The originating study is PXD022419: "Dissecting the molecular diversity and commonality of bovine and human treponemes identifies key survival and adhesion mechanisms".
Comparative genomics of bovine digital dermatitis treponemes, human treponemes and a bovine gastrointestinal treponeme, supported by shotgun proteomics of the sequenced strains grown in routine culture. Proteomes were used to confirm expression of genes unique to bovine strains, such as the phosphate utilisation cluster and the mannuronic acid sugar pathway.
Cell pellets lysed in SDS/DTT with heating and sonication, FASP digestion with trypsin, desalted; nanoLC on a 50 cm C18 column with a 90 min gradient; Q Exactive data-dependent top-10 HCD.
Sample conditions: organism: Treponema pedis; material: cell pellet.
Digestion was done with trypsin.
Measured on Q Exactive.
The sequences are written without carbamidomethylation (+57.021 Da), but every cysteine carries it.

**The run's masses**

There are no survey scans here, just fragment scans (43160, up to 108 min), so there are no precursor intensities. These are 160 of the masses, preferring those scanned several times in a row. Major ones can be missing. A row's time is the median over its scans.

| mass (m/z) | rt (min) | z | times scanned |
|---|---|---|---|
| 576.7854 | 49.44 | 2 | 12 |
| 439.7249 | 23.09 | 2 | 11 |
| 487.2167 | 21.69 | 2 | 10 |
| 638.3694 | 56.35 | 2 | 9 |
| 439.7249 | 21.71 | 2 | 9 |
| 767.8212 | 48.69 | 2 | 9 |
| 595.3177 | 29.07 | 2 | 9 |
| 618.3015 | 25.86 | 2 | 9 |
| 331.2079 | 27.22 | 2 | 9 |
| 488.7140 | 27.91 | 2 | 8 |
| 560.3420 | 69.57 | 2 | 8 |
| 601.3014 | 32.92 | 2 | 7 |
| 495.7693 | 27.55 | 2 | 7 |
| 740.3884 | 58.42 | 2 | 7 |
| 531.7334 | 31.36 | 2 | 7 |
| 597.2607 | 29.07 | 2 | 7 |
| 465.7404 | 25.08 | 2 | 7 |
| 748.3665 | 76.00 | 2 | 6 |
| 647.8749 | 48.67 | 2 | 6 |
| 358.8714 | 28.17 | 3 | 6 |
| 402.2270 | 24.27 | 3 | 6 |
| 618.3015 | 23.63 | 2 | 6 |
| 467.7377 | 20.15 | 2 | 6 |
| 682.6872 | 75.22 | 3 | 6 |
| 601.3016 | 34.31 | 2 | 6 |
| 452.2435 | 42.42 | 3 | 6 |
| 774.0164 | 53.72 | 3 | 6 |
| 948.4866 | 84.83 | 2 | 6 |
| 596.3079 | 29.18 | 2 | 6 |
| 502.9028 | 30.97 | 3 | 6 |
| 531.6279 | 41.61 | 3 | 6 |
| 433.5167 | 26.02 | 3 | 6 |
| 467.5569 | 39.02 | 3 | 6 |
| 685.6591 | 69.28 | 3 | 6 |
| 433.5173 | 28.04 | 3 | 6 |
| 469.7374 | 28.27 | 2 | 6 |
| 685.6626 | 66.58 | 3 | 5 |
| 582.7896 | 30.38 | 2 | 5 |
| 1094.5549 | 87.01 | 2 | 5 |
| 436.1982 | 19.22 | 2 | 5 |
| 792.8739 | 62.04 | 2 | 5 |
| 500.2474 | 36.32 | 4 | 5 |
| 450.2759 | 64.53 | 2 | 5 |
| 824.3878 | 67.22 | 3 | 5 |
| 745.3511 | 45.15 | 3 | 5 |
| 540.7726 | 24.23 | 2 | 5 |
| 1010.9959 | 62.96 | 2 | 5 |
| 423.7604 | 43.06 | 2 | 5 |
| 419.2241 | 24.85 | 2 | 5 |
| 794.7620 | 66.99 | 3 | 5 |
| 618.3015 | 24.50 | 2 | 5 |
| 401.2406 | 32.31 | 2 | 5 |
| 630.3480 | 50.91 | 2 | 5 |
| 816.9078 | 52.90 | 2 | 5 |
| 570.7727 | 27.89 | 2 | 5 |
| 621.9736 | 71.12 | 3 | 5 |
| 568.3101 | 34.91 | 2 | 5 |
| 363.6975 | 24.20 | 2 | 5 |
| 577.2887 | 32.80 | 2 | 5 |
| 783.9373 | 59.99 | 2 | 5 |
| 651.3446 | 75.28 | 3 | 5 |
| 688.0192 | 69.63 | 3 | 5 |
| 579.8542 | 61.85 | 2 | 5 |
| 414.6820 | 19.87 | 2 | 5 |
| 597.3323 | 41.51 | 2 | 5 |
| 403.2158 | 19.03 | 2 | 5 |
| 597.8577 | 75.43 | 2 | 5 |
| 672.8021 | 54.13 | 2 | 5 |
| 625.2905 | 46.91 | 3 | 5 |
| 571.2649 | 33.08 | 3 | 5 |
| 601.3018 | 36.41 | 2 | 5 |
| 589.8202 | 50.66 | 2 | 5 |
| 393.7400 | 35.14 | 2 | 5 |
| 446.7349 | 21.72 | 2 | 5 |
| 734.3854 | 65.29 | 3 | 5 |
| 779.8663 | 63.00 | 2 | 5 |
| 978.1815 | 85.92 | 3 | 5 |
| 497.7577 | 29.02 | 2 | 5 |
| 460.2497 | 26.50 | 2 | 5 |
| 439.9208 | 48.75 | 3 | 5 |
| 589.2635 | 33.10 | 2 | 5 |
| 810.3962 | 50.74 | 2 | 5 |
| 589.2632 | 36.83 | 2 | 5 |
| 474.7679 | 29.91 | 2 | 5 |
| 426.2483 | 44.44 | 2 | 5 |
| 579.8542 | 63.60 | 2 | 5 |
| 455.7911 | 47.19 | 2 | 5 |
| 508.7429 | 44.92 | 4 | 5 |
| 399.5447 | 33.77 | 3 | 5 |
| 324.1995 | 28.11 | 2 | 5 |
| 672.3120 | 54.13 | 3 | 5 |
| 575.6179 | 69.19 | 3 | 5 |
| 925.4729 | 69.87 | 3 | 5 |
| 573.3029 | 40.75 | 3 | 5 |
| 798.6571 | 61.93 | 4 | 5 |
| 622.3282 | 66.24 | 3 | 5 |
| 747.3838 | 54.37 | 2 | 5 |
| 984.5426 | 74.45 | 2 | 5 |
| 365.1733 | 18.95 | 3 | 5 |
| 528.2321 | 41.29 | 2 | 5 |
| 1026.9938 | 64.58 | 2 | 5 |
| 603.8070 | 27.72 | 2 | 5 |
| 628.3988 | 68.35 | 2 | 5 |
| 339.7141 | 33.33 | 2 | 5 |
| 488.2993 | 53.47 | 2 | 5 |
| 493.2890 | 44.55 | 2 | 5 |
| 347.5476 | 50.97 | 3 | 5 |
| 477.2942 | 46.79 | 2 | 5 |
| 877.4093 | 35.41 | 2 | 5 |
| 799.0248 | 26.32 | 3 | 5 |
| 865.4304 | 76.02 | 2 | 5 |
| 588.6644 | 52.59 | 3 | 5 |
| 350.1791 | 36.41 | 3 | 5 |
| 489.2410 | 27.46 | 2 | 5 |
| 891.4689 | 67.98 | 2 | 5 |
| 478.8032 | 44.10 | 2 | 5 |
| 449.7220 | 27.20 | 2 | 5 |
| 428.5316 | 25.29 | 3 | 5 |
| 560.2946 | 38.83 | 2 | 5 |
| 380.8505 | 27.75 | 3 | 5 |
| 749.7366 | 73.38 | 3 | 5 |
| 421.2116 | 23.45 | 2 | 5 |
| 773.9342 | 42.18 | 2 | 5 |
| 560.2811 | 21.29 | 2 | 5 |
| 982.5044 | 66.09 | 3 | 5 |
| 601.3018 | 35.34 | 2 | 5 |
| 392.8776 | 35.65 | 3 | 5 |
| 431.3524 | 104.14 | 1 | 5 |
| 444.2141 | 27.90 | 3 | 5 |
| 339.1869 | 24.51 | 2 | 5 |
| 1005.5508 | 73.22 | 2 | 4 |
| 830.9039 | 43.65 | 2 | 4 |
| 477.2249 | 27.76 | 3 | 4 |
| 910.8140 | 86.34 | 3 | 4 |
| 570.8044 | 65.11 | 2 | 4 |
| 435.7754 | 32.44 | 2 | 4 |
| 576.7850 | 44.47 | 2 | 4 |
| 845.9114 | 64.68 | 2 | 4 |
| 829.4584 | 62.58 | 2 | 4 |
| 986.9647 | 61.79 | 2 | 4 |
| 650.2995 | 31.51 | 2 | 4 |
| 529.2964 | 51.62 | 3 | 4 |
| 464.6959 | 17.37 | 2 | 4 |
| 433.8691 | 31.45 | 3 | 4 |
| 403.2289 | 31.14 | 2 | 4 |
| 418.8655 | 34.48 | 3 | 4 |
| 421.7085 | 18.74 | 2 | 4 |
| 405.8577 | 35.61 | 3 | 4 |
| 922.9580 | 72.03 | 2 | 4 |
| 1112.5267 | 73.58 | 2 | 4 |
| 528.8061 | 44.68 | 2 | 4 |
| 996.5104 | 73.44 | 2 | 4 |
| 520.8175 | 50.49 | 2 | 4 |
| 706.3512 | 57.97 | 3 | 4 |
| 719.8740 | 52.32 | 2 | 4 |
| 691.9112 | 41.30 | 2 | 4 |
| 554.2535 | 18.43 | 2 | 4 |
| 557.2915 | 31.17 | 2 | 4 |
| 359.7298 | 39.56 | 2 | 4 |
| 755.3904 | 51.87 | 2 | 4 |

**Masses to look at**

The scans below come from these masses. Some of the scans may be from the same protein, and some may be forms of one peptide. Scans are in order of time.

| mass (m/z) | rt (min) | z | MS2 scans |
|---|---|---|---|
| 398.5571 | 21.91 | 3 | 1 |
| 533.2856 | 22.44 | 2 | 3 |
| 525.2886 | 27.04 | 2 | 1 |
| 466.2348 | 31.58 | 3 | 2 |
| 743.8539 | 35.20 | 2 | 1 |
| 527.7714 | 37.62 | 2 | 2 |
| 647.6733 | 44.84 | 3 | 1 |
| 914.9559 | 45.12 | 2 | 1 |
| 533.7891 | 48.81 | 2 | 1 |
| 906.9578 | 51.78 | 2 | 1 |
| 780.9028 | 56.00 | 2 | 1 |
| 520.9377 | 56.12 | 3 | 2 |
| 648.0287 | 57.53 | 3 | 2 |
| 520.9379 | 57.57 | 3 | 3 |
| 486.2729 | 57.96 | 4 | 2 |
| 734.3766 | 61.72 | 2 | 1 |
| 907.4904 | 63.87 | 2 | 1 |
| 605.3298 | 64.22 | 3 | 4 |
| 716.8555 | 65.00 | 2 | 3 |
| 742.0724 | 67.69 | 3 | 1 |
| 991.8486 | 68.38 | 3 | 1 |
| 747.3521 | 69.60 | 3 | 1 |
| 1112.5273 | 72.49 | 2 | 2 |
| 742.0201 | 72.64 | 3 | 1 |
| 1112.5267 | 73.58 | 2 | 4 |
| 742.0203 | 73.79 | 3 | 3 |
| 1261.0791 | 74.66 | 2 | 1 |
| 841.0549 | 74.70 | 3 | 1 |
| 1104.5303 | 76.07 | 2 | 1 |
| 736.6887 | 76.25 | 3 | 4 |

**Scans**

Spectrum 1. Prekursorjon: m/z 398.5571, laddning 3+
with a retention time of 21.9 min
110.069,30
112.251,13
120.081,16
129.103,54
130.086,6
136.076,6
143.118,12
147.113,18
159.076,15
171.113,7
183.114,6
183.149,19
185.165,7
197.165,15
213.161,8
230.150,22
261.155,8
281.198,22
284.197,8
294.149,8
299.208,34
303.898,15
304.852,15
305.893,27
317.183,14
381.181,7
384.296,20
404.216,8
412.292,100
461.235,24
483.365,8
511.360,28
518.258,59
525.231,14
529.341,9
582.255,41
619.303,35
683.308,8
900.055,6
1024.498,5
Peptide call: KAVIVTGGSSM[+15.9949]K [0.99]
From: Iron-containing alcohol dehydrogenase (TPE_0336, S5ZJU8, Treponema pedis)
Ion assignments:
147.11	y1 +K
294.15	y2 +M[+15.9949]
381.18	y3 +S
525.23	y5 +GS
582.26	y6 +G
683.31	y7 +T
299.21	b3 +KAV
412.29	b4 +I
511.36	b5 +V
129.10	y1-H2O
130.09	y1-NH3
230.15	y2-CH4SO
317.18	y3-CH4SO
404.22	y4-CH4SO
461.24	y5-CH4SO
518.26	y6-CH4SO
619.30	y7-CH4SO
183.11	b2-NH3
281.20	b3-H2O
384.30	a4
483.37	a5
284.20	AVI internal

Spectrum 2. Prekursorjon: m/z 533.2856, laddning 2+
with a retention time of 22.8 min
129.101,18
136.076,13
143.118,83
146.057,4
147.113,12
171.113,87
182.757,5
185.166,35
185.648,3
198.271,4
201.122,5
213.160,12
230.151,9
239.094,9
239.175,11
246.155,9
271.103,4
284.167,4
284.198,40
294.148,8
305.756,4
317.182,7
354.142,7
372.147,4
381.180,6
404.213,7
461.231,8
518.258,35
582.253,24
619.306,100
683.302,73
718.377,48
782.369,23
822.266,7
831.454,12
Relative to scan 1, this peptide measures about 128.09 Da lighter. Recurring here: that scan's y1, y2, y3, y6 and y7. Moved by the same mass: that scan's b3 to 171.11 (b2 here), b4 to 284.20 (b3 here).
Peptide call: AVIVTGGSSM[+15.9949]K [0.99]
From: Iron-containing alcohol dehydrogenase (TPE_0336, S5ZJU8, Treponema pedis)
Ion assignments:
147.11	y1 +K
294.15	y2 +M[+15.9949]
381.18	y3 +S
582.25	y6 +GGS
683.30	y7 +T
782.37	y8 +V
171.11	b2 +AV
284.20	b3 +I
129.10	y1-H2O
230.15	y2-CH4SO
317.18	y3-CH4SO
404.21	y4-CH4SO
461.23	y5-CH4SO
518.26	y6-CH4SO
619.31	y7-CH4SO
718.38	y8-CH4SO
831.45	y9-CH4SO
143.12	a2
185.17	VI-CO internal
201.12	VT internal
213.16	VI internal

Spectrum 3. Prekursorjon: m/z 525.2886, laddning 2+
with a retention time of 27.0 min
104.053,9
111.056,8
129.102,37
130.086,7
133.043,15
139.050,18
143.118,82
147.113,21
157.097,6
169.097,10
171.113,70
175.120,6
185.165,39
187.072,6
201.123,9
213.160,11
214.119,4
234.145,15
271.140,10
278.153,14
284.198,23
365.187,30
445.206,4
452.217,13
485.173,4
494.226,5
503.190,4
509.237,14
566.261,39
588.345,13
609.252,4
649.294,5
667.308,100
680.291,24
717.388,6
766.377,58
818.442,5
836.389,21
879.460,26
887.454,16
Compared with scan 2, this peptide measures about 15.99 Da lighter. Shared peaks include scan 2's b2, b3 and y1. Shifted by that mass: scan 2's y2 to 278.15, y3 to 365.19, y6 to 566.26, y7 to 667.31, y8 to 766.38.
Peptide call: AVIVTGGSSMK [0.99]
From: Iron-containing alcohol dehydrogenase (TPE_0336, S5ZJU8, Treponema pedis)
Ion assignments:
147.11	y1 +K
278.15	y2 +M
365.19	y3 +S
452.22	y4 +S
509.24	y5 +G
566.26	y6 +G
667.31	y7 +T
766.38	y8 +V
879.46	y9 +I
171.11	b2 +AV
284.20	b3 +I
129.10	y1-H2O
130.09	y1-NH3
649.29	y7-H2O
143.12	a2
185.17	VI-CO internal
201.12	VT internal
213.16	VI internal
104.05	immonium M

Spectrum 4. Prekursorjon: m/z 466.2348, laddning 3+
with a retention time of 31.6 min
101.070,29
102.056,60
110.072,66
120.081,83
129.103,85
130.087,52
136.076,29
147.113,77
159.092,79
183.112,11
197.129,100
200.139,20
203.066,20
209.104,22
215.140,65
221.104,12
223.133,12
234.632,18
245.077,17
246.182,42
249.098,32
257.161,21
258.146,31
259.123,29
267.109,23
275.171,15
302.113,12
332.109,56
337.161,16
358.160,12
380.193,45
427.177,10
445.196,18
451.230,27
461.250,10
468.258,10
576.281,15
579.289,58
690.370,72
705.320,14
Peptide call: LEHAQIEDWQK [0.99]
From: RNA methyltransferase (TPE_0423, S6A7Z0, Treponema pedis)
Ion assignments:
147.11	y1 +K
275.17	y2 +Q
461.25	y3 +W
576.28	y4 +D
705.32	y5 +E
380.19	b3 +LEH
451.23	b4 +A
579.29	b5 +Q
129.10	y1-H2O
130.09	y1-NH3
257.16	y2-H2O
258.15	y2-NH3
215.14	a2
337.16	HAQ internal
358.16	IED internal
101.07	immonium Q
102.06	immonium E
110.07	immonium H
159.09	immonium W

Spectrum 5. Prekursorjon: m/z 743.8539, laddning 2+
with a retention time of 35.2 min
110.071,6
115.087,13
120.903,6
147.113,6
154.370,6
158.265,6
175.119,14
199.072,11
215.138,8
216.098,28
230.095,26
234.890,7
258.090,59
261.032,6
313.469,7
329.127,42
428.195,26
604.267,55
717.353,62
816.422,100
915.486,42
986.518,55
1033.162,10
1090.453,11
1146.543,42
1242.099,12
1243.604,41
Peptide call: NEPCAVVLGNEER [0.99]
From: RNA methyltransferase (TPE_0423, S6A7Z0, Treponema pedis)
Ion assignments:
175.12	y1 +R
604.27	y5
717.35	y6 +L
816.42	y7 +V
915.49	y8 +V
986.52	y9 +A
1146.54	y10 +C
1243.60	y11 +P
216.10	a2
230.10	PC-CO internal
258.09	PC internal
329.13	PCA internal
428.20	PCAV internal

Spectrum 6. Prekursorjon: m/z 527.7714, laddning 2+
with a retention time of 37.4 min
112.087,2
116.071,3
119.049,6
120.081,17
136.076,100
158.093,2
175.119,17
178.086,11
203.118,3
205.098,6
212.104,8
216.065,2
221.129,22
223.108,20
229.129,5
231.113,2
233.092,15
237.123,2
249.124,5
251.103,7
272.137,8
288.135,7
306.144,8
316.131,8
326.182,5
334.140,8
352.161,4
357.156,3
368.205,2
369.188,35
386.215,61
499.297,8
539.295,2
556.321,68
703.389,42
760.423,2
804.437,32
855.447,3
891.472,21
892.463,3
Peptide call: YSTFGIPNR [0.99]
From: Iron-containing alcohol dehydrogenase (TPE_0336, S5ZJU8, Treponema pedis)
Ion assignments:
175.12	y1 +R
386.22	y3 +PN
499.30	y4 +I
556.32	y5 +G
703.39	y6 +F
804.44	y7 +T
891.47	y8 +S
251.10	b2 +YS
158.09	y1-NH3
272.14	y2-NH3
368.21	y3-H2O
369.19	y3-NH3
539.30	y5-NH3
233.09	b2-H2O
334.14	b3-H2O
223.11	a2
205.10	FG internal
212.10	PN internal
221.13	TF-CO internal
231.11	TF-H2O internal
249.12	TF internal
288.14	TFG-H2O internal
306.14	TFG internal
112.09	immonium R-NH3
120.08	immonium F
136.08	immonium Y

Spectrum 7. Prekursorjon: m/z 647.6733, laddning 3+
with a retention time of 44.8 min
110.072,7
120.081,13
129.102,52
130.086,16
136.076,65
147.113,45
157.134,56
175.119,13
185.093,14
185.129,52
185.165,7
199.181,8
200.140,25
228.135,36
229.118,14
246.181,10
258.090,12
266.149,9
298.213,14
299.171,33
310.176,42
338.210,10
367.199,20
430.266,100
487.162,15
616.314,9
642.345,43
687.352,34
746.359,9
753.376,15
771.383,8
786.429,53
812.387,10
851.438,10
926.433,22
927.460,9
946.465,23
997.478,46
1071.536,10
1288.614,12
Peptide call: KAGMEVAVIDGVEPDPSVK [0.99]
From: Iron-containing alcohol dehydrogenase (TPE_0336, S5ZJU8, Treponema pedis)
Ion assignments:
147.11	y1 +K
246.18	y2 +V
430.27	y4 +PS
642.35	y6 +PD
771.38	y7 +E
200.14	b2 +KA
616.31	b6
687.35	b7 +A
786.43	b8 +V
1071.54	b11 +IDG
129.10	y1-H2O
130.09	y1-NH3
753.38	y7-H2O
120.08	b3-H2O^2+

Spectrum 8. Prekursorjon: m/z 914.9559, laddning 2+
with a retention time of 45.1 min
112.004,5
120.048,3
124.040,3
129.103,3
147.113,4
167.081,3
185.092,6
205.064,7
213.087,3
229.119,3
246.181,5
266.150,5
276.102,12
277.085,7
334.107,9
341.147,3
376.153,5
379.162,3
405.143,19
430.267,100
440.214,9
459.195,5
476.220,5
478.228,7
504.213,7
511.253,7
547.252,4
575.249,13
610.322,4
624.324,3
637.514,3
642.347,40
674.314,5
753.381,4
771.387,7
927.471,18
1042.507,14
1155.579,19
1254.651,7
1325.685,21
Relative to scan 7, this peptide measures about 112.10 Da lighter. Recurring here: scan 7's y1, y2, y4, y6 and y7. Shifted by that mass: scan 7's b6 to 504.21 (b5 here), b7 to 575.25 (b6 here), b8 to 674.31 (b7 here).
Peptide call: AGM[+15.9949]EVAVIDGVEPDPSVK [0.99]
From: Iron-containing alcohol dehydrogenase (TPE_0336, S5ZJU8, Treponema pedis)
Ion assignments:
147.11	y1 +K
246.18	y2 +V
430.27	y4 +PS
642.35	y6 +PD
771.39	y7 +E
927.47	y9 +GV
1042.51	y10 +D
1155.58	y11 +I
1254.65	y12 +V
1325.69	y13 +A
276.10	b3 +AGM[+15.9949]
405.14	b4 +E
504.21	b5 +V
575.25	b6 +A
674.31	b7 +V
129.10	y1-H2O
753.38	y7-H2O
341.15	b4-CH4SO
440.21	b5-CH4SO
511.25	b6-CH4SO
610.32	b7-CH4SO
476.22	a5
547.25	a6
167.08	PS-H2O internal
185.09	PS internal
205.06	GM[+15.9949] internal
213.09	PD internal
229.12	EV internal
277.09	M[+15.9949]E internal
334.11	GM[+15.9949]E internal
376.15	M[+15.9949]EV internal

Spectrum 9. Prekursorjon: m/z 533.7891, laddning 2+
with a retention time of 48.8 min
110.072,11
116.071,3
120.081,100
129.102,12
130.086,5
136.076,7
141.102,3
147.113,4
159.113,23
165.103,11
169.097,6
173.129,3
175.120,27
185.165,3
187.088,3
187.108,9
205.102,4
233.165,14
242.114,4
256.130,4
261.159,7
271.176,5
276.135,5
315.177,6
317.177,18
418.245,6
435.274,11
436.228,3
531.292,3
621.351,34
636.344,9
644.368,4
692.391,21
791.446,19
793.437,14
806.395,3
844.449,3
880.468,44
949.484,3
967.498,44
Peptide call: VSSTAWFLR [0.99]
From: RNA methyltransferase (TPE_0423, S6A7Z0, Treponema pedis)
Ion assignments:
175.12	y1 +R
435.27	y3 +FL
621.35	y4 +W
692.39	y5 +A
793.44	y6 +T
880.47	y7 +S
967.50	y8 +S
187.11	b2 +VS
271.18	y2-NH3
418.25	y3-NH3
949.48	y8-H2O
169.10	b2-H2O
256.13	b3-H2O
159.11	a2
233.17	FL-CO internal
261.16	FL internal
120.08	immonium F

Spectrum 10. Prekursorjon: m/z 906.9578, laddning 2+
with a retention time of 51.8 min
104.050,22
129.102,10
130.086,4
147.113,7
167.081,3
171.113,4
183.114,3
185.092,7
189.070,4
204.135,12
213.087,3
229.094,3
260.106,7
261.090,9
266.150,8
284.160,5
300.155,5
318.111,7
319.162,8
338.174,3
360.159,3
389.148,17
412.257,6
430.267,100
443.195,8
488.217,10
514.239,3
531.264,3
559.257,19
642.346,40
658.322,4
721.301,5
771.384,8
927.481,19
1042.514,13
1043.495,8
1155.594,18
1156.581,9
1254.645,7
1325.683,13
Relative to scan 8, this peptide measures about 16.00 Da lighter. Shared peaks include scan 8's y1, y4, y6, y7, y9, y11, y12 and y13. Shifted by that mass: scan 8's b3 to 260.11, b4 to 389.15, b5 to 488.22, b6 to 559.26, b7 to 658.32.
Peptide call: AGMEVAVIDGVEPDPSVK [0.99]
From: Iron-containing alcohol dehydrogenase (TPE_0336, S5ZJU8, Treponema pedis)
Ion assignments:
147.11	y1 +K
430.27	y4 +PSV
642.35	y6 +PD
771.38	y7 +E
927.48	y9 +GV
1155.59	y11 +ID
1254.65	y12 +V
1325.68	y13 +A
260.11	b3 +AGM
389.15	b4 +E
488.22	b5 +V
559.26	b6 +A
658.32	b7 +V
1042.51	b11
129.10	y1-H2O
130.09	y1-NH3
412.26	y4-H2O
167.08	PS-H2O internal
171.11	VA internal
185.09	PS internal
189.07	GM internal
213.09	PD internal
261.09	ME internal
266.15	PSV-H2O internal
284.16	PSV internal
300.16	EVA internal
318.11	GME internal
360.16	MEV internal
104.05	immonium M

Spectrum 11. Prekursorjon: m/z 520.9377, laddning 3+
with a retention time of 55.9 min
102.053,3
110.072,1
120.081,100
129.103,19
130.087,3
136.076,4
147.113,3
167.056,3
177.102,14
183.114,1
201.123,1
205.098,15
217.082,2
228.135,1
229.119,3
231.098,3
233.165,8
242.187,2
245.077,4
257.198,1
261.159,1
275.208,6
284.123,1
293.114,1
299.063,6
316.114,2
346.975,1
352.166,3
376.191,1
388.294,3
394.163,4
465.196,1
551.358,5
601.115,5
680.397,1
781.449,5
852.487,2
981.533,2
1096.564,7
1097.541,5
Peptide call: FGFIDEATEYLKK [0.99]
From: Iron-containing alcohol dehydrogenase (TPE_0336, S5ZJU8, Treponema pedis)
Ion assignments:
147.11	y1 +K
275.21	y2 +K
388.29	y3 +L
551.36	y4 +Y
680.40	y5 +E
781.45	y6 +T
852.49	y7 +A
981.53	y8 +E
1096.56	y9 +D
205.10	b2 +FG
352.17	b3 +F
129.10	y1-H2O
130.09	y1-NH3
257.20	y2-H2O
177.10	a2
201.12	ID-CO internal
217.08	DE-CO internal
229.12	ID internal
231.10	TE internal
233.17	FI-CO internal
242.19	LK internal
245.08	DE internal
261.16	FI internal
293.11	EY internal
316.11	DEA internal
376.19	FID internal
394.16	TEY internal
120.08	immonium F
136.08	immonium Y

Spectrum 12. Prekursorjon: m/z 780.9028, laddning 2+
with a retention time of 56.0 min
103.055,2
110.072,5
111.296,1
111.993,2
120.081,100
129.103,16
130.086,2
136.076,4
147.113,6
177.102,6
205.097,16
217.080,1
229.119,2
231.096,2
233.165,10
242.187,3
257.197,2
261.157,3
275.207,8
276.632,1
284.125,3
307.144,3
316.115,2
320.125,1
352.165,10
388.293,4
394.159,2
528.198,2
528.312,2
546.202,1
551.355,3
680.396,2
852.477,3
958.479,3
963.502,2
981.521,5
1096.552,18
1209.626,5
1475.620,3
The same neutral mass as scan 11, in a different charge state and at about the same time. The peaks in common include that scan's y1, y2, y3, y4, y5, y7, y8 and y9.
Peptide call: FGFIDEATEYLKK [0.99]
From: Iron-containing alcohol dehydrogenase (TPE_0336, S5ZJU8, Treponema pedis)
Ion assignments:
147.11	y1 +K
275.21	y2 +K
388.29	y3 +L
551.36	y4 +Y
680.40	y5 +E
852.48	y7 +AT
981.52	y8 +E
1096.55	y9 +D
1209.63	y10 +I
205.10	b2 +FG
352.17	b3 +F
129.10	y1-H2O
130.09	y1-NH3
257.20	y2-H2O
177.10	a2
229.12	ID internal
231.10	TE internal
233.17	FI-CO internal
242.19	LK internal
261.16	FI internal
316.12	DEA internal
394.16	TEY internal
120.08	immonium F
136.08	immonium Y

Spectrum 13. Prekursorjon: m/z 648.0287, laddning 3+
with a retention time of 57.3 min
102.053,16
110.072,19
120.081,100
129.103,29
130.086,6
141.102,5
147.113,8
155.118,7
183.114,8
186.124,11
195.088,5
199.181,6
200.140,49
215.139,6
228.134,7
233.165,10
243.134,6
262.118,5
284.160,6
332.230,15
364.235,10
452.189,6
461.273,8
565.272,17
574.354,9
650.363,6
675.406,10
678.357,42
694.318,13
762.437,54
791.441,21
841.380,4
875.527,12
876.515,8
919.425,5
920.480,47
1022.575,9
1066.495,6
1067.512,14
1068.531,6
Peptide call: IIHGEGALEFLSTLEGKK [0.99]
From: Iron-containing alcohol dehydrogenase (TPE_0336, S5ZJU8, Treponema pedis)
Ion assignments:
147.11	y1 +K
332.23	y3 +GK
461.27	y4 +E
574.35	y5 +L
675.41	y6 +T
762.44	y7 +S
875.53	y8 +L
364.24	b3 +IIH
678.36	b7
791.44	b8 +L
920.48	b9 +E
129.10	y1-H2O
130.09	y1-NH3
199.18	a2
650.36	a7
186.12	GK internal
195.09	HG internal
215.14	TL internal
243.13	LE internal
110.07	immonium H
120.08	immonium F

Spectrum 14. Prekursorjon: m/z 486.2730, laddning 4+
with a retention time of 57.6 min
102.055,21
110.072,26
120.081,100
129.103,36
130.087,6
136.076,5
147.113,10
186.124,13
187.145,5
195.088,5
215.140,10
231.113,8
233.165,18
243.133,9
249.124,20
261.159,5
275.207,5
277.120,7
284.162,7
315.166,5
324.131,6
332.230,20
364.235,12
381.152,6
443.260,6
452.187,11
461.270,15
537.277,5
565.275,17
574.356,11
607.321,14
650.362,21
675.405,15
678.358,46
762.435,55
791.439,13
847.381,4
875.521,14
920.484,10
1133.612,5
The same neutral mass as scan 13, at another charge and at about the same time. Shared peaks include scan 13's b9, y1, y3, y4, y5, y6, y7 and y8.
Peptide call: IIHGEGALEFLSTLEGKK [0.99]
From: Iron-containing alcohol dehydrogenase (TPE_0336, S5ZJU8, Treponema pedis)
Ion assignments:
147.11	y1 +K
275.21	y2 +K
332.23	y3 +G
461.27	y4 +E
574.36	y5 +L
675.41	y6 +T
762.44	y7 +S
875.52	y8 +L
364.24	b3 +IIH
607.32	b6 +GEG
678.36	b7 +A
791.44	b8 +L
920.48	b9 +E
129.10	y1-H2O
130.09	y1-NH3
443.26	y4-H2O
1133.61	y10-H2O
650.36	a7
186.12	GK internal
187.15	TL-CO internal
195.09	HG internal
215.14	TL internal
233.17	FL-CO internal
243.13	LE internal
249.12	EF-CO internal
261.16	FL internal
277.12	EF internal
315.17	EGK internal
324.13	HGE internal
381.15	HGEG internal
102.06	immonium E
110.07	immonium H
120.08	immonium F

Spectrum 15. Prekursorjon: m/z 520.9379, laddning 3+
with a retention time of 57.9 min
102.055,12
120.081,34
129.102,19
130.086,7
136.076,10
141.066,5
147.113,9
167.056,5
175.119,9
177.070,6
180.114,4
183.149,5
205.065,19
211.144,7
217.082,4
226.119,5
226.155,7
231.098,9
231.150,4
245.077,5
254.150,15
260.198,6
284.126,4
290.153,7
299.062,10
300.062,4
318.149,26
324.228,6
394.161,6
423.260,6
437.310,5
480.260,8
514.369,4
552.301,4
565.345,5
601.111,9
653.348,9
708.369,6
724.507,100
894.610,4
Peptide call: KFGFIDEATEYLK [0.99]
From: Iron-containing alcohol dehydrogenase (TPE_0336, S5ZJU8, Treponema pedis)
Ion assignments:
147.11	y1 +K
260.20	y2 +L
423.26	y3 +Y
552.30	y4 +E
653.35	y5 +T
480.26	b4
708.37	b6 +ID
129.10	y1-H2O
130.09	y1-NH3
394.16	TEY internal
102.06	immonium E
120.08	immonium F
136.08	immonium Y
Further peaks fit a co-eluting peptide: M[+15.9949]GIPLILIR/2 at m/z 521.33, with y1 175.12, b2 205.07, b3 318.15, y4 514.37, y6 724.51, y8 894.61

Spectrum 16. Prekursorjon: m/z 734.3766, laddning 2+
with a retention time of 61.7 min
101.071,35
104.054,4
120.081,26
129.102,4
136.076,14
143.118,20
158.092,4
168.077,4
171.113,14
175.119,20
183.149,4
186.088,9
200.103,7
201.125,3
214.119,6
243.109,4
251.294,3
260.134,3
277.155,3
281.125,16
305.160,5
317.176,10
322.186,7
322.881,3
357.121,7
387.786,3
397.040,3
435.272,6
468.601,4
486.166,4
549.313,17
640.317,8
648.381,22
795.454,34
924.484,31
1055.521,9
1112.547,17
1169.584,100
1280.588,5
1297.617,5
Peptide call: VAQGGMEFVNLFR [0.99]
From: RNA methyltransferase (TPE_0423, S6A7Z0, Treponema pedis)
Ion assignments:
175.12	y1 +R
322.19	y2 +F
435.27	y3 +L
549.31	y4 +N
648.38	y5 +V
795.45	y6 +F
924.48	y7 +E
1055.52	y8 +M
1112.55	y9 +G
1169.58	y10 +G
1297.62	y11 +Q
171.11	b2 +VA
158.09	y1-NH3
305.16	y2-NH3
1280.59	y11-NH3
640.32	y11-H2O^2+
143.12	a2
186.09	QG internal
200.10	AQ internal
214.12	VN internal
243.11	QGG internal
101.07	immonium Q
104.05	immonium M
120.08	immonium F

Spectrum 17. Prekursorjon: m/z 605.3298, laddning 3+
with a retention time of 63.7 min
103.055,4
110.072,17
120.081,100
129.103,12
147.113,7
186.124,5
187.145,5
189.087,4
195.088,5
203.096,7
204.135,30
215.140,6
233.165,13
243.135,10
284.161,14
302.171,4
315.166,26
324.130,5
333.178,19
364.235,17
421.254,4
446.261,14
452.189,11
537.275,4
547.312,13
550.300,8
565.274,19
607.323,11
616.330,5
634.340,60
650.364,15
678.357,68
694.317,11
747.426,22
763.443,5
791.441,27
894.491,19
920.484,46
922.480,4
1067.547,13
Against scan 14, this peptide measures about 128.10 Da lighter. Recurring here: that scan's b3, b6, b7, b8, b9 and y1. Shifted by that mass: scan 14's y3 to 204.14 (y2 here), y4 to 333.18 (y3 here), y5 to 446.26 (y4 here), y6 to 547.31 (y5 here), y7 to 634.34 (y6 here).
Peptide call: IIHGEGALEFLSTLEGK [0.99]
From: Iron-containing alcohol dehydrogenase (TPE_0336, S5ZJU8, Treponema pedis)
Ion assignments:
147.11	y1 +K
204.14	y2 +G
333.18	y3 +E
446.26	y4 +L
547.31	y5 +T
634.34	y6 +S
747.43	y7 +L
894.49	y8 +F
364.24	b3 +IIH
421.25	b4 +G
550.30	b5 +E
607.32	b6 +G
678.36	b7 +A
791.44	b8 +L
920.48	b9 +E
1067.55	b10 +F
129.10	y1-H2O
186.12	y2-H2O
315.17	y3-H2O
616.33	y6-H2O
650.36	a7
763.44	a8
187.15	TL-CO internal
189.09	ST internal
195.09	HG internal
215.14	TL internal
243.14	LE internal
284.16	LST-H2O internal
302.17	LST internal
324.13	HGE internal
110.07	immonium H
120.08	immonium F

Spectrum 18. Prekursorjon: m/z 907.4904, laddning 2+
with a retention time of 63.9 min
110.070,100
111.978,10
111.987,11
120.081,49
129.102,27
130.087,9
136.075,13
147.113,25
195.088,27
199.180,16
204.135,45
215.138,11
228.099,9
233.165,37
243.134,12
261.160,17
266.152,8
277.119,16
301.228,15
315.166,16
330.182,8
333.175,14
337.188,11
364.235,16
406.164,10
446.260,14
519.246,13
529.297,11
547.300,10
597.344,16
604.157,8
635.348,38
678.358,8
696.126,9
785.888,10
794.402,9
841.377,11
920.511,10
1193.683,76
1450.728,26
The same neutral mass as scan 17, in a different charge state and at about the same time. The peaks in common include that scan's b3, b7, y1, y2, y3, y4 and y5.
Peptide call: IIHGEGALEFLSTLEGK [0.99]
From: Iron-containing alcohol dehydrogenase (TPE_0336, S5ZJU8, Treponema pedis)
Ion assignments:
147.11	y1 +K
204.14	y2 +G
333.18	y3 +E
446.26	y4 +L
547.30	y5 +T
1450.73	y14
794.40	y15^2+ +H
364.24	b3 +IIH
678.36	b7
129.10	y1-H2O
130.09	y1-NH3
315.17	y3-H2O
529.30	y5-H2O
785.89	y15-NH3^2+
199.18	a2
195.09	HG internal
215.14	TL internal
233.17	FL-CO internal
243.13	LE internal
261.16	FL internal
277.12	EF internal
110.07	immonium H
120.08	immonium F

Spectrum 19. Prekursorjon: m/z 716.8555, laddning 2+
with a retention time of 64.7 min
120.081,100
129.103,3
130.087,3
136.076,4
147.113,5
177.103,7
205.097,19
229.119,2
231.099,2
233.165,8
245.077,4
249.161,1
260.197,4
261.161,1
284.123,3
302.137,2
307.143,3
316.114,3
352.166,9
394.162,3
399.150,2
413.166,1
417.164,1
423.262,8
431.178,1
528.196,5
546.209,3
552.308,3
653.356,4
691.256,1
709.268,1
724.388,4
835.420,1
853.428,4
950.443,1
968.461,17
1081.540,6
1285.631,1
Compared with scan 12, the neutral mass is about 128.09 Da lighter. Recurring here: scan 12's b2, b3 and y1. Shifted by that mass: scan 12's y3 to 260.20 (y2 here), y4 to 423.26 (y3 here), y5 to 552.31 (y4 here), y7 to 724.39 (y6 here), y8 to 853.43 (y7 here).
Peptide call: FGFIDEATEYLK [0.99]
From: Iron-containing alcohol dehydrogenase (TPE_0336, S5ZJU8, Treponema pedis)
Ion assignments:
147.11	y1 +K
260.20	y2 +L
423.26	y3 +Y
552.31	y4 +E
653.36	y5 +T
724.39	y6 +A
853.43	y7 +E
968.46	y8 +D
1081.54	y9 +I
1285.63	y11 +GF
205.10	b2 +FG
352.17	b3 +F
129.10	y1-H2O
130.09	y1-NH3
835.42	y7-H2O
950.44	y8-H2O
177.10	a2
229.12	ID internal
231.10	TE internal
233.17	FI-CO internal
245.08	DE internal
261.16	FI internal
284.12	EAT-H2O internal
302.14	EAT internal
316.11	DEA internal
394.16	TEY internal
417.16	DEAT internal
431.18	EATE internal
120.08	immonium F
136.08	immonium Y

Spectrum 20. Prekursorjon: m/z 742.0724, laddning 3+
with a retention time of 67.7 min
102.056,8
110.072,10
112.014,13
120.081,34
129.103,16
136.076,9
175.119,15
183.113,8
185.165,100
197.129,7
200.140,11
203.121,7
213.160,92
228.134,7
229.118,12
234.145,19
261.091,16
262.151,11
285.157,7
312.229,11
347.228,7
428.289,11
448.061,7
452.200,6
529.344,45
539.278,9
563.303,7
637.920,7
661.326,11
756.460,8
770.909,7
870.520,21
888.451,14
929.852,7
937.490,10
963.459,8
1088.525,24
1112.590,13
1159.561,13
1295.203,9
Peptide call: EGASVLVLDEVGNANNLGAIIR [0.60]
From: RNA methyltransferase (TPE_0423, S6A7Z0, Treponema pedis), if the peptide is right
Ion assignments:
175.12	y1 +R
529.34	y5
756.46	y7 +NL
870.52	y8 +N
1112.59	b11
539.28	b6-H2O
102.06	a1

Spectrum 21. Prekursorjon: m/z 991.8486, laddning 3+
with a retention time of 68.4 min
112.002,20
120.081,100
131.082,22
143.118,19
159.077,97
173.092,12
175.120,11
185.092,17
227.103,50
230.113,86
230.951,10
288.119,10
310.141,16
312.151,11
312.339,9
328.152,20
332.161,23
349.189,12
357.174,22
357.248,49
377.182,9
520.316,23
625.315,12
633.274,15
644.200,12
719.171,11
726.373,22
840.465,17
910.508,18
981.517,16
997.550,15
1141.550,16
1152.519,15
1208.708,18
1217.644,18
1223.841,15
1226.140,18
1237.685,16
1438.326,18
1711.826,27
Peptide call: SAAFFGIENLVLTEEDKQAAITTSVYR [0.90]
From: RNA methyltransferase (TPE_0423, S6A7Z0, Treponema pedis)
Ion assignments:
175.12	y1 +R
726.37	y6
910.51	y8 +AI
981.52	y9 +A
1237.69	y11 +KQ
1711.83	y15
159.08	b2 +SA
230.11	b3 +A
377.18	b4 +F
131.08	a2
349.19	a4
357.17	IEN internal
120.08	immonium F

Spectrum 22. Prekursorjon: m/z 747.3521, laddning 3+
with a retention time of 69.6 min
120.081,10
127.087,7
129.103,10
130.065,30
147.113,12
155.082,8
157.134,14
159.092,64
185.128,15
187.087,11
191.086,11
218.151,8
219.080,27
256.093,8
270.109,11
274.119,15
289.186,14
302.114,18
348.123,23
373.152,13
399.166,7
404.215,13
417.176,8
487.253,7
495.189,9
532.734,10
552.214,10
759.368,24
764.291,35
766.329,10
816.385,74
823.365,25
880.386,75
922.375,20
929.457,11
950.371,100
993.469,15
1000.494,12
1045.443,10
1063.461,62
Peptide call: M[+15.9949]AEFGPDWIIALGGGSAM[+15.9949]DAAK [0.99]
From: Iron-containing alcohol dehydrogenase (TPE_0336, S5ZJU8, Treponema pedis)
Ion assignments:
147.11	y1 +K
218.15	y2 +A
289.19	y3 +A
404.22	y4 +D
823.37	y9
880.39	y10 +G
993.47	y11 +L
219.08	b2 +M[+15.9949]A
348.12	b3 +E
495.19	b4 +F
552.21	b5 +G
764.29	b7 +PD
950.37	b8 +W
1063.46	b9 +I
129.10	y1-H2O
487.25	y5-CH4SO
759.37	y9-CH4SO
816.39	y10-CH4SO
155.08	b2-CH4SO
1045.44	b9-H2O
191.09	a2
922.38	a8
157.13	IA-CO internal
185.13	IA internal
270.11	GPD internal
274.12	DW-CO internal
302.11	DW internal
399.17	PDW internal
417.18	FGPD internal
120.08	immonium F
159.09	immonium W

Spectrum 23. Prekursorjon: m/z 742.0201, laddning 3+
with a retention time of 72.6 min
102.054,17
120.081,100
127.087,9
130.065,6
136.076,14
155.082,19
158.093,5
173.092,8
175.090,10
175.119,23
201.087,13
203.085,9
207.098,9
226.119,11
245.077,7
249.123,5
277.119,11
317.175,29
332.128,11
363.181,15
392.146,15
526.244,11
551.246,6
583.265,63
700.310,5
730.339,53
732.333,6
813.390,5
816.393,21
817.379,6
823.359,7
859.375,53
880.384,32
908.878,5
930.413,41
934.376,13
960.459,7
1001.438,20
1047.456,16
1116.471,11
Compared with scan 22, this peptide measures about 16.00 Da lighter. The peaks in common include scan 22's y9 and y10. Moved by the same mass: that scan's b2 to 203.09, b3 to 332.13, b8 to 934.38, b9 to 1047.46.
Peptide call: MAEFGPDWIIALGGGSAM[+15.9949]DAAK [0.90]
From: Iron-containing alcohol dehydrogenase (TPE_0336, S5ZJU8, Treponema pedis)
Ion assignments:
551.25	y5
823.36	y9
880.38	y10 +G
203.09	b2 +MA
332.13	b3 +E
934.38	b8
1047.46	b9 +I
175.09	a2
102.05	immonium E
120.08	immonium F

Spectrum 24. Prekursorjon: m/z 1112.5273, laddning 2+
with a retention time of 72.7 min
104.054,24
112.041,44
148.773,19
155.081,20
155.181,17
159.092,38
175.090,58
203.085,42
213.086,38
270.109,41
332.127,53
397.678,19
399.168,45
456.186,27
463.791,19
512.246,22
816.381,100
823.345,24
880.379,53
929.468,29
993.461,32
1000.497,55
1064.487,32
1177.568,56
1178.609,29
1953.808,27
Same neutral mass as scan 23, at another charge and at about the same time. Shared peaks include scan 23's b2, b3, y9 and y10.
Peptide call: MAEFGPDWIIALGGGSAM[+15.9949]DAAK [0.90]
From: Iron-containing alcohol dehydrogenase (TPE_0336, S5ZJU8, Treponema pedis)
Ion assignments:
823.35	y9
880.38	y10 +G
993.46	y11 +L
1064.49	y12 +A
1177.57	y13 +I
203.09	b2 +MA
332.13	b3 +E
816.38	y10-CH4SO
929.47	y11-CH4SO
1000.50	y12-CH4SO
175.09	a2
155.08	GP internal
213.09	PD internal
270.11	GPD internal
456.19	GPDW internal
512.25	PDWI internal
104.05	immonium M
159.09	immonium W

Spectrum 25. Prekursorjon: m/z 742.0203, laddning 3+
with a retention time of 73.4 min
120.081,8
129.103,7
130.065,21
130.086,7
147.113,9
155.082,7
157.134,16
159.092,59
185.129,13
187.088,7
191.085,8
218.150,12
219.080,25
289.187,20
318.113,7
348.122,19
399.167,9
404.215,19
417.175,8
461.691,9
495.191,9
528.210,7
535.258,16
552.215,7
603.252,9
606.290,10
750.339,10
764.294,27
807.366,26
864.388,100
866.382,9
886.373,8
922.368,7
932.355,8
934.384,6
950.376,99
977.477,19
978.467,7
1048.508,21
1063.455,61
Compared with scan 22, this peptide measures about 16.00 Da lighter. Recurring here: that scan's b5, b7, b8, b9, y1, y2, y3 and y4. Shifted by that mass: that scan's y9 to 807.37, y10 to 864.39, y11 to 977.48.
Peptide call: M[+15.9949]AEFGPDWIIALGGGSAMDAAK [0.99]
From: Iron-containing alcohol dehydrogenase (TPE_0336, S5ZJU8, Treponema pedis)
Ion assignments:
147.11	y1 +K
218.15	y2 +A
289.19	y3 +A
404.22	y4 +D
535.26	y5 +M
606.29	y6 +A
750.34	y8 +GS
807.37	y9 +G
864.39	y10 +G
977.48	y11 +L
1048.51	y12 +A
219.08	b2 +M[+15.9949]A
348.12	b3 +E
495.19	b4 +F
552.22	b5 +G
764.29	b7 +PD
950.38	b8 +W
1063.46	b9 +I
129.10	y1-H2O
130.09	y1-NH3
155.08	b2-CH4SO
886.37	b8-CH4SO
932.36	b8-H2O
191.09	a2
157.13	IA-CO internal
185.13	IA internal
318.11	AMD internal
399.17	PDW internal
417.18	FGPD internal
120.08	immonium F
159.09	immonium W

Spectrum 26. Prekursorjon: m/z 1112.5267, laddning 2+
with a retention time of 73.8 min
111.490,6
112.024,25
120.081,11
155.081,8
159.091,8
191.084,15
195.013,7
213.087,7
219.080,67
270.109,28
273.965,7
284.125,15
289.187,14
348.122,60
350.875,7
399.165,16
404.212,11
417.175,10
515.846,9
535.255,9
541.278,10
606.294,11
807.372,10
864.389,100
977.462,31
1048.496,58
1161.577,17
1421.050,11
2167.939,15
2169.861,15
Same neutral mass as scan 25, in a different charge state and at about the same time. Shared peaks include that scan's y3, y4, y5, y6, y9, y10, y11 and y12.
Peptide call: M[+15.9949]AEFGPDWIIALGGGSAMDAAK [0.99]
From: Iron-containing alcohol dehydrogenase (TPE_0336, S5ZJU8, Treponema pedis)
Ion assignments:
289.19	y3 +AAK
404.21	y4 +D
535.26	y5 +M
606.29	y6 +A
807.37	y9 +GGS
864.39	y10 +G
977.46	y11 +L
1048.50	y12 +A
1161.58	y13 +I
219.08	b2 +M[+15.9949]A
348.12	b3 +E
155.08	b2-CH4SO
284.13	b3-CH4SO
191.08	a2
213.09	PD internal
270.11	GPD internal
399.17	PDW internal
417.18	FGPD internal
120.08	immonium F
159.09	immonium W

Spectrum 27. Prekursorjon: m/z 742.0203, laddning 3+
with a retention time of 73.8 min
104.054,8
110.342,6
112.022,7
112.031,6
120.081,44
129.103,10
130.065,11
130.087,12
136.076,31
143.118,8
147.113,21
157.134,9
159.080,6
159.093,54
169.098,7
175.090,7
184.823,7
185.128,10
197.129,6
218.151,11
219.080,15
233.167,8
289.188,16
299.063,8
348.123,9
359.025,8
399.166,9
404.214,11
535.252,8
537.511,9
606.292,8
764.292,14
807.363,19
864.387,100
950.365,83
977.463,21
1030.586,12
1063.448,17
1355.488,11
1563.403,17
The same precursor as scan 25 and at about the same time. Recurring here: that scan's y2, y3, y4, y5, y6, y9, y10 and y11.
Peptide call: M[+15.9949]AEFGPDWIIALGGGSAMDAAK [0.99]
From: Iron-containing alcohol dehydrogenase (TPE_0336, S5ZJU8, Treponema pedis)
Ion assignments:
147.11	y1 +K
218.15	y2 +A
289.19	y3 +A
404.21	y4 +D
535.25	y5 +M
606.29	y6 +A
807.36	y9 +GGS
864.39	y10 +G
977.46	y11 +L
219.08	b2 +M[+15.9949]A
348.12	b3 +E
764.29	b7
950.37	b8 +W
1063.45	b9 +I
129.10	y1-H2O
130.09	y1-NH3
157.13	IA-CO internal
185.13	IA internal
399.17	PDW internal
104.05	immonium M
120.08	immonium F
159.09	immonium W

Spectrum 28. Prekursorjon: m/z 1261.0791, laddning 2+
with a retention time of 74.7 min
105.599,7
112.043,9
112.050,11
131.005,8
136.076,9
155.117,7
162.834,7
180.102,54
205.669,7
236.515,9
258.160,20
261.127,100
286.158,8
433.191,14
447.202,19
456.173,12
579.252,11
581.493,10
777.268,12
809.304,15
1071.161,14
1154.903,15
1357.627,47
Peptide call: IM[+15.9949]WVYYEYPGYNFDDLAAFK [0.60]
From: Iron-containing alcohol dehydrogenase (TPE_0336, S5ZJU8, Treponema pedis), if the peptide is right
Ion assignments:
1357.63	y12
261.13	b2 +IM[+15.9949]
447.20	b3 +W
258.16	WV-CO internal
286.16	WV internal
433.19	M[+15.9949]WV internal
456.17	YYE internal
579.25	PGYNF internal
136.08	immonium Y

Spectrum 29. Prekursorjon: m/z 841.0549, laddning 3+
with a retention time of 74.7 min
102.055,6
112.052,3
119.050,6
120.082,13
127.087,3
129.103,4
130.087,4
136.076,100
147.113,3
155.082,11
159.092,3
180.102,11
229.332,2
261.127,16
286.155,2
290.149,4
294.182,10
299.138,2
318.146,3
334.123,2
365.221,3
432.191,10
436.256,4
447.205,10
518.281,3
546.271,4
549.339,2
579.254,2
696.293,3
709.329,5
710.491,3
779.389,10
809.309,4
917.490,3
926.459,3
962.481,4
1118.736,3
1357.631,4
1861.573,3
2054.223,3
Peptide call: IM[+15.9949]WVYYEYPGYNFDDLAAFK [0.99]
From: Iron-containing alcohol dehydrogenase (TPE_0336, S5ZJU8, Treponema pedis)
Ion assignments:
147.11	y1 +K
294.18	y2 +F
365.22	y3 +A
436.26	y4 +A
549.34	y5 +L
779.39	y7 +DD
926.46	y8 +F
1357.63	y12
261.13	b2 +IM[+15.9949]
447.21	b3 +W
546.27	b4 +V
709.33	b5 +Y
129.10	y1-H2O
130.09	y1-NH3
518.28	a4
127.09	PG-CO internal
155.08	PG internal
286.16	WV internal
290.15	AAF internal
318.15	YPG internal
334.12	M[+15.9949]W internal
579.25	PGYNF internal
102.06	immonium E
120.08	immonium F
136.08	immonium Y
159.09	immonium W

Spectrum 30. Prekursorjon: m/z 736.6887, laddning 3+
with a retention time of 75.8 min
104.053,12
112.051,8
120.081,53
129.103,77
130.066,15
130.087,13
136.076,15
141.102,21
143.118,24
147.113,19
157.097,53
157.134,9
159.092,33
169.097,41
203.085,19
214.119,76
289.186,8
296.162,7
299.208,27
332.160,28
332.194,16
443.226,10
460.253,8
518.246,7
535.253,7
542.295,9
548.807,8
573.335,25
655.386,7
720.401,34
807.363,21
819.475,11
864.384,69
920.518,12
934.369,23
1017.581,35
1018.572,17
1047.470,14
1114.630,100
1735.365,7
Compared with scan 23, the neutral mass is about 15.99 Da lighter. The peaks in common include that scan's b2, b8 and b9. Shifted by that mass: scan 23's y5 to 535.25, y9 to 807.36, y10 to 864.38.
Peptide call: MAEFGPDWIIALGGGSAMDAAK [0.90]
From: Iron-containing alcohol dehydrogenase (TPE_0336, S5ZJU8, Treponema pedis)
Ion assignments:
147.11	y1 +K
289.19	y3 +AA
535.25	y5 +MD
807.36	y9
864.38	y10 +G
203.09	b2 +MA
934.37	b8
1047.47	b9 +I
129.10	y1-H2O
130.09	y1-NH3
104.05	immonium M
120.08	immonium F
159.09	immonium W

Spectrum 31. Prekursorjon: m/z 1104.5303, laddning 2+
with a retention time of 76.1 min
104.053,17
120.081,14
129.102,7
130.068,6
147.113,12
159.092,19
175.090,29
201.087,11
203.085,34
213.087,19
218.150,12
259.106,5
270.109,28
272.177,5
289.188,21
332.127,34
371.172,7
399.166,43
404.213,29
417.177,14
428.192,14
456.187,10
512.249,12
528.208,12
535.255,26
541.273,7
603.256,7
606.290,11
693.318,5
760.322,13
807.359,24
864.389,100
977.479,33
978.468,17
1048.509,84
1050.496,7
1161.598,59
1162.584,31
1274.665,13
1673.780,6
Same neutral mass as scan 30, in a different charge state and at about the same time. The peaks in common include scan 30's b2, y1, y3, y5, y9 and y10.
Peptide call: MAEFGPDWIIALGGGSAMDAAK [0.99]
From: Iron-containing alcohol dehydrogenase (TPE_0336, S5ZJU8, Treponema pedis)
Ion assignments:
147.11	y1 +K
218.15	y2 +A
289.19	y3 +A
404.21	y4 +D
535.26	y5 +M
606.29	y6 +A
693.32	y7 +S
807.36	y9 +GG
864.39	y10 +G
977.48	y11 +L
1048.51	y12 +A
1161.60	y13 +I
1274.67	y14 +I
203.09	b2 +MA
332.13	b3 +E
1673.78	b17
129.10	y1-H2O
175.09	a2
201.09	AE internal
213.09	PD internal
270.11	GPD internal
399.17	PDW internal
417.18	FGPD internal
456.19	GPDW internal
512.25	PDWI internal
104.05	immonium M
120.08	immonium F
159.09	immonium W

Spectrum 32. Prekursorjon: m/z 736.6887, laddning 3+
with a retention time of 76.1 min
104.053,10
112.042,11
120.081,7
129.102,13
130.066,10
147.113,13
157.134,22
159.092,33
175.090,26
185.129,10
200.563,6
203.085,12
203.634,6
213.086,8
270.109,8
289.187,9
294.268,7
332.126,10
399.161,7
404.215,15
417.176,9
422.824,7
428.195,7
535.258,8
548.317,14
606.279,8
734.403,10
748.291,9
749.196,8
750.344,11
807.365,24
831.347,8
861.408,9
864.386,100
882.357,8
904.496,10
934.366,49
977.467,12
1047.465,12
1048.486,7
The same precursor as scan 30 and at about the same time. The peaks in common include that scan's b2, b8, b9, y1, y3, y5, y9 and y10.
Peptide call: MAEFGPDWIIALGGGSAMDAAK [0.99]
From: Iron-containing alcohol dehydrogenase (TPE_0336, S5ZJU8, Treponema pedis)
Ion assignments:
147.11	y1 +K
289.19	y3 +AA
404.22	y4 +D
535.26	y5 +M
750.34	y8 +GSA
807.37	y9 +G
864.39	y10 +G
977.47	y11 +L
203.09	b2 +MA
332.13	b3 +E
748.29	b7
934.37	b8 +W
1047.47	b9 +I
129.10	y1-H2O
175.09	a2
157.13	IA-CO internal
185.13	IA internal
213.09	PD internal
270.11	GPD internal
417.18	FGPD internal
104.05	immonium M
120.08	immonium F
159.09	immonium W

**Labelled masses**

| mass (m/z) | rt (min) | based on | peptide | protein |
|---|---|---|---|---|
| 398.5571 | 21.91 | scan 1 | KAVIVTGGSSM[+15.9949]K | Iron-containing alcohol dehydrogenase (S5ZJU8) |
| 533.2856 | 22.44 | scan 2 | AVIVTGGSSM[+15.9949]K | Iron-containing alcohol dehydrogenase (S5ZJU8) |
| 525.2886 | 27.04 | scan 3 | AVIVTGGSSMK | Iron-containing alcohol dehydrogenase (S5ZJU8) |
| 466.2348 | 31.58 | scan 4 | LEHAQIEDWQK | RNA methyltransferase (S6A7Z0) |
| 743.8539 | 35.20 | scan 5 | NEPCAVVLGNEER | RNA methyltransferase (S6A7Z0) |
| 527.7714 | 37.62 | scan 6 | YSTFGIPNR | Iron-containing alcohol dehydrogenase (S5ZJU8) |
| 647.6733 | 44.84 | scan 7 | KAGMEVAVIDGVEPDPSVK | Iron-containing alcohol dehydrogenase (S5ZJU8) |
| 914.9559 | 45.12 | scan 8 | AGM[+15.9949]EVAVIDGVEPDPSVK | Iron-containing alcohol dehydrogenase (S5ZJU8) |
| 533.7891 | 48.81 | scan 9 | VSSTAWFLR | RNA methyltransferase (S6A7Z0) |
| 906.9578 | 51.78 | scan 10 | AGMEVAVIDGVEPDPSVK | Iron-containing alcohol dehydrogenase (S5ZJU8) |
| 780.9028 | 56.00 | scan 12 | FGFIDEATEYLKK | Iron-containing alcohol dehydrogenase (S5ZJU8) |
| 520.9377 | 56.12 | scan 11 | FGFIDEATEYLKK | Iron-containing alcohol dehydrogenase (S5ZJU8) |
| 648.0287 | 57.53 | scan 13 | IIHGEGALEFLSTLEGKK | Iron-containing alcohol dehydrogenase (S5ZJU8) |
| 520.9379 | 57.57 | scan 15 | KFGFIDEATEYLK | Iron-containing alcohol dehydrogenase (S5ZJU8) |
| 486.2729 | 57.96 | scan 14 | IIHGEGALEFLSTLEGKK | Iron-containing alcohol dehydrogenase (S5ZJU8) |
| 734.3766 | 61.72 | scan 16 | VAQGGMEFVNLFR | RNA methyltransferase (S6A7Z0) |
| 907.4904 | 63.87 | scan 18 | IIHGEGALEFLSTLEGK | Iron-containing alcohol dehydrogenase (S5ZJU8) |
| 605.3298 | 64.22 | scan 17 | IIHGEGALEFLSTLEGK | Iron-containing alcohol dehydrogenase (S5ZJU8) |
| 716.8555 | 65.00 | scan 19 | FGFIDEATEYLK | Iron-containing alcohol dehydrogenase (S5ZJU8) |
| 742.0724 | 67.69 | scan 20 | EGASVLVLDEVGNANNLGAIIR (uncertain) | RNA methyltransferase (S6A7Z0), if the peptide is right |
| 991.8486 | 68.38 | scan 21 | SAAFFGIENLVLTEEDKQAAITTSVYR | RNA methyltransferase (S6A7Z0) |
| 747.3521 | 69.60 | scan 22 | M[+15.9949]AEFGPDWIIALGGGSAM[+15.9949]DAAK | Iron-containing alcohol dehydrogenase (S5ZJU8) |
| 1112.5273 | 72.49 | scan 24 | MAEFGPDWIIALGGGSAM[+15.9949]DAAK | Iron-containing alcohol dehydrogenase (S5ZJU8) |
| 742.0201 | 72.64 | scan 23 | MAEFGPDWIIALGGGSAM[+15.9949]DAAK | Iron-containing alcohol dehydrogenase (S5ZJU8) |
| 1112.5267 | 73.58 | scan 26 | M[+15.9949]AEFGPDWIIALGGGSAMDAAK | Iron-containing alcohol dehydrogenase (S5ZJU8) |
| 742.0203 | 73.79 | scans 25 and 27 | M[+15.9949]AEFGPDWIIALGGGSAMDAAK | Iron-containing alcohol dehydrogenase (S5ZJU8) |
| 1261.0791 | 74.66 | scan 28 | IM[+15.9949]WVYYEYPGYNFDDLAAFK (uncertain) | Iron-containing alcohol dehydrogenase (S5ZJU8), if the peptide is right |
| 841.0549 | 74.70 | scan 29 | IM[+15.9949]WVYYEYPGYNFDDLAAFK | Iron-containing alcohol dehydrogenase (S5ZJU8) |
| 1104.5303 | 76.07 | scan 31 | MAEFGPDWIIALGGGSAMDAAK | Iron-containing alcohol dehydrogenase (S5ZJU8) |
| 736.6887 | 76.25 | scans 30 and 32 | MAEFGPDWIIALGGGSAMDAAK | Iron-containing alcohol dehydrogenase (S5ZJU8) |

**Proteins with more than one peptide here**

- Scans 1, 2, 3, 6, 7, 8, 10, 11, 12, 13, 14, 15, 17, 18, 19, 22, 23, 24, 25, 26, 27, 29, 30, 31 and 32: 12 peptides of Iron-containing alcohol dehydrogenase (TPE_0336, S5ZJU8, Treponema pedis). These scans cover residues 3-72 and 81-122 of its 384 residues. Scan 28 may belong here too.
- Scans 4, 5, 9, 16 and 21: 5 peptides of RNA methyltransferase (TPE_0423, S6A7Z0, Treponema pedis). These scans cover residues 87-97, 120-168 and 197-209 of its 252 residues. Scan 20 may belong here too.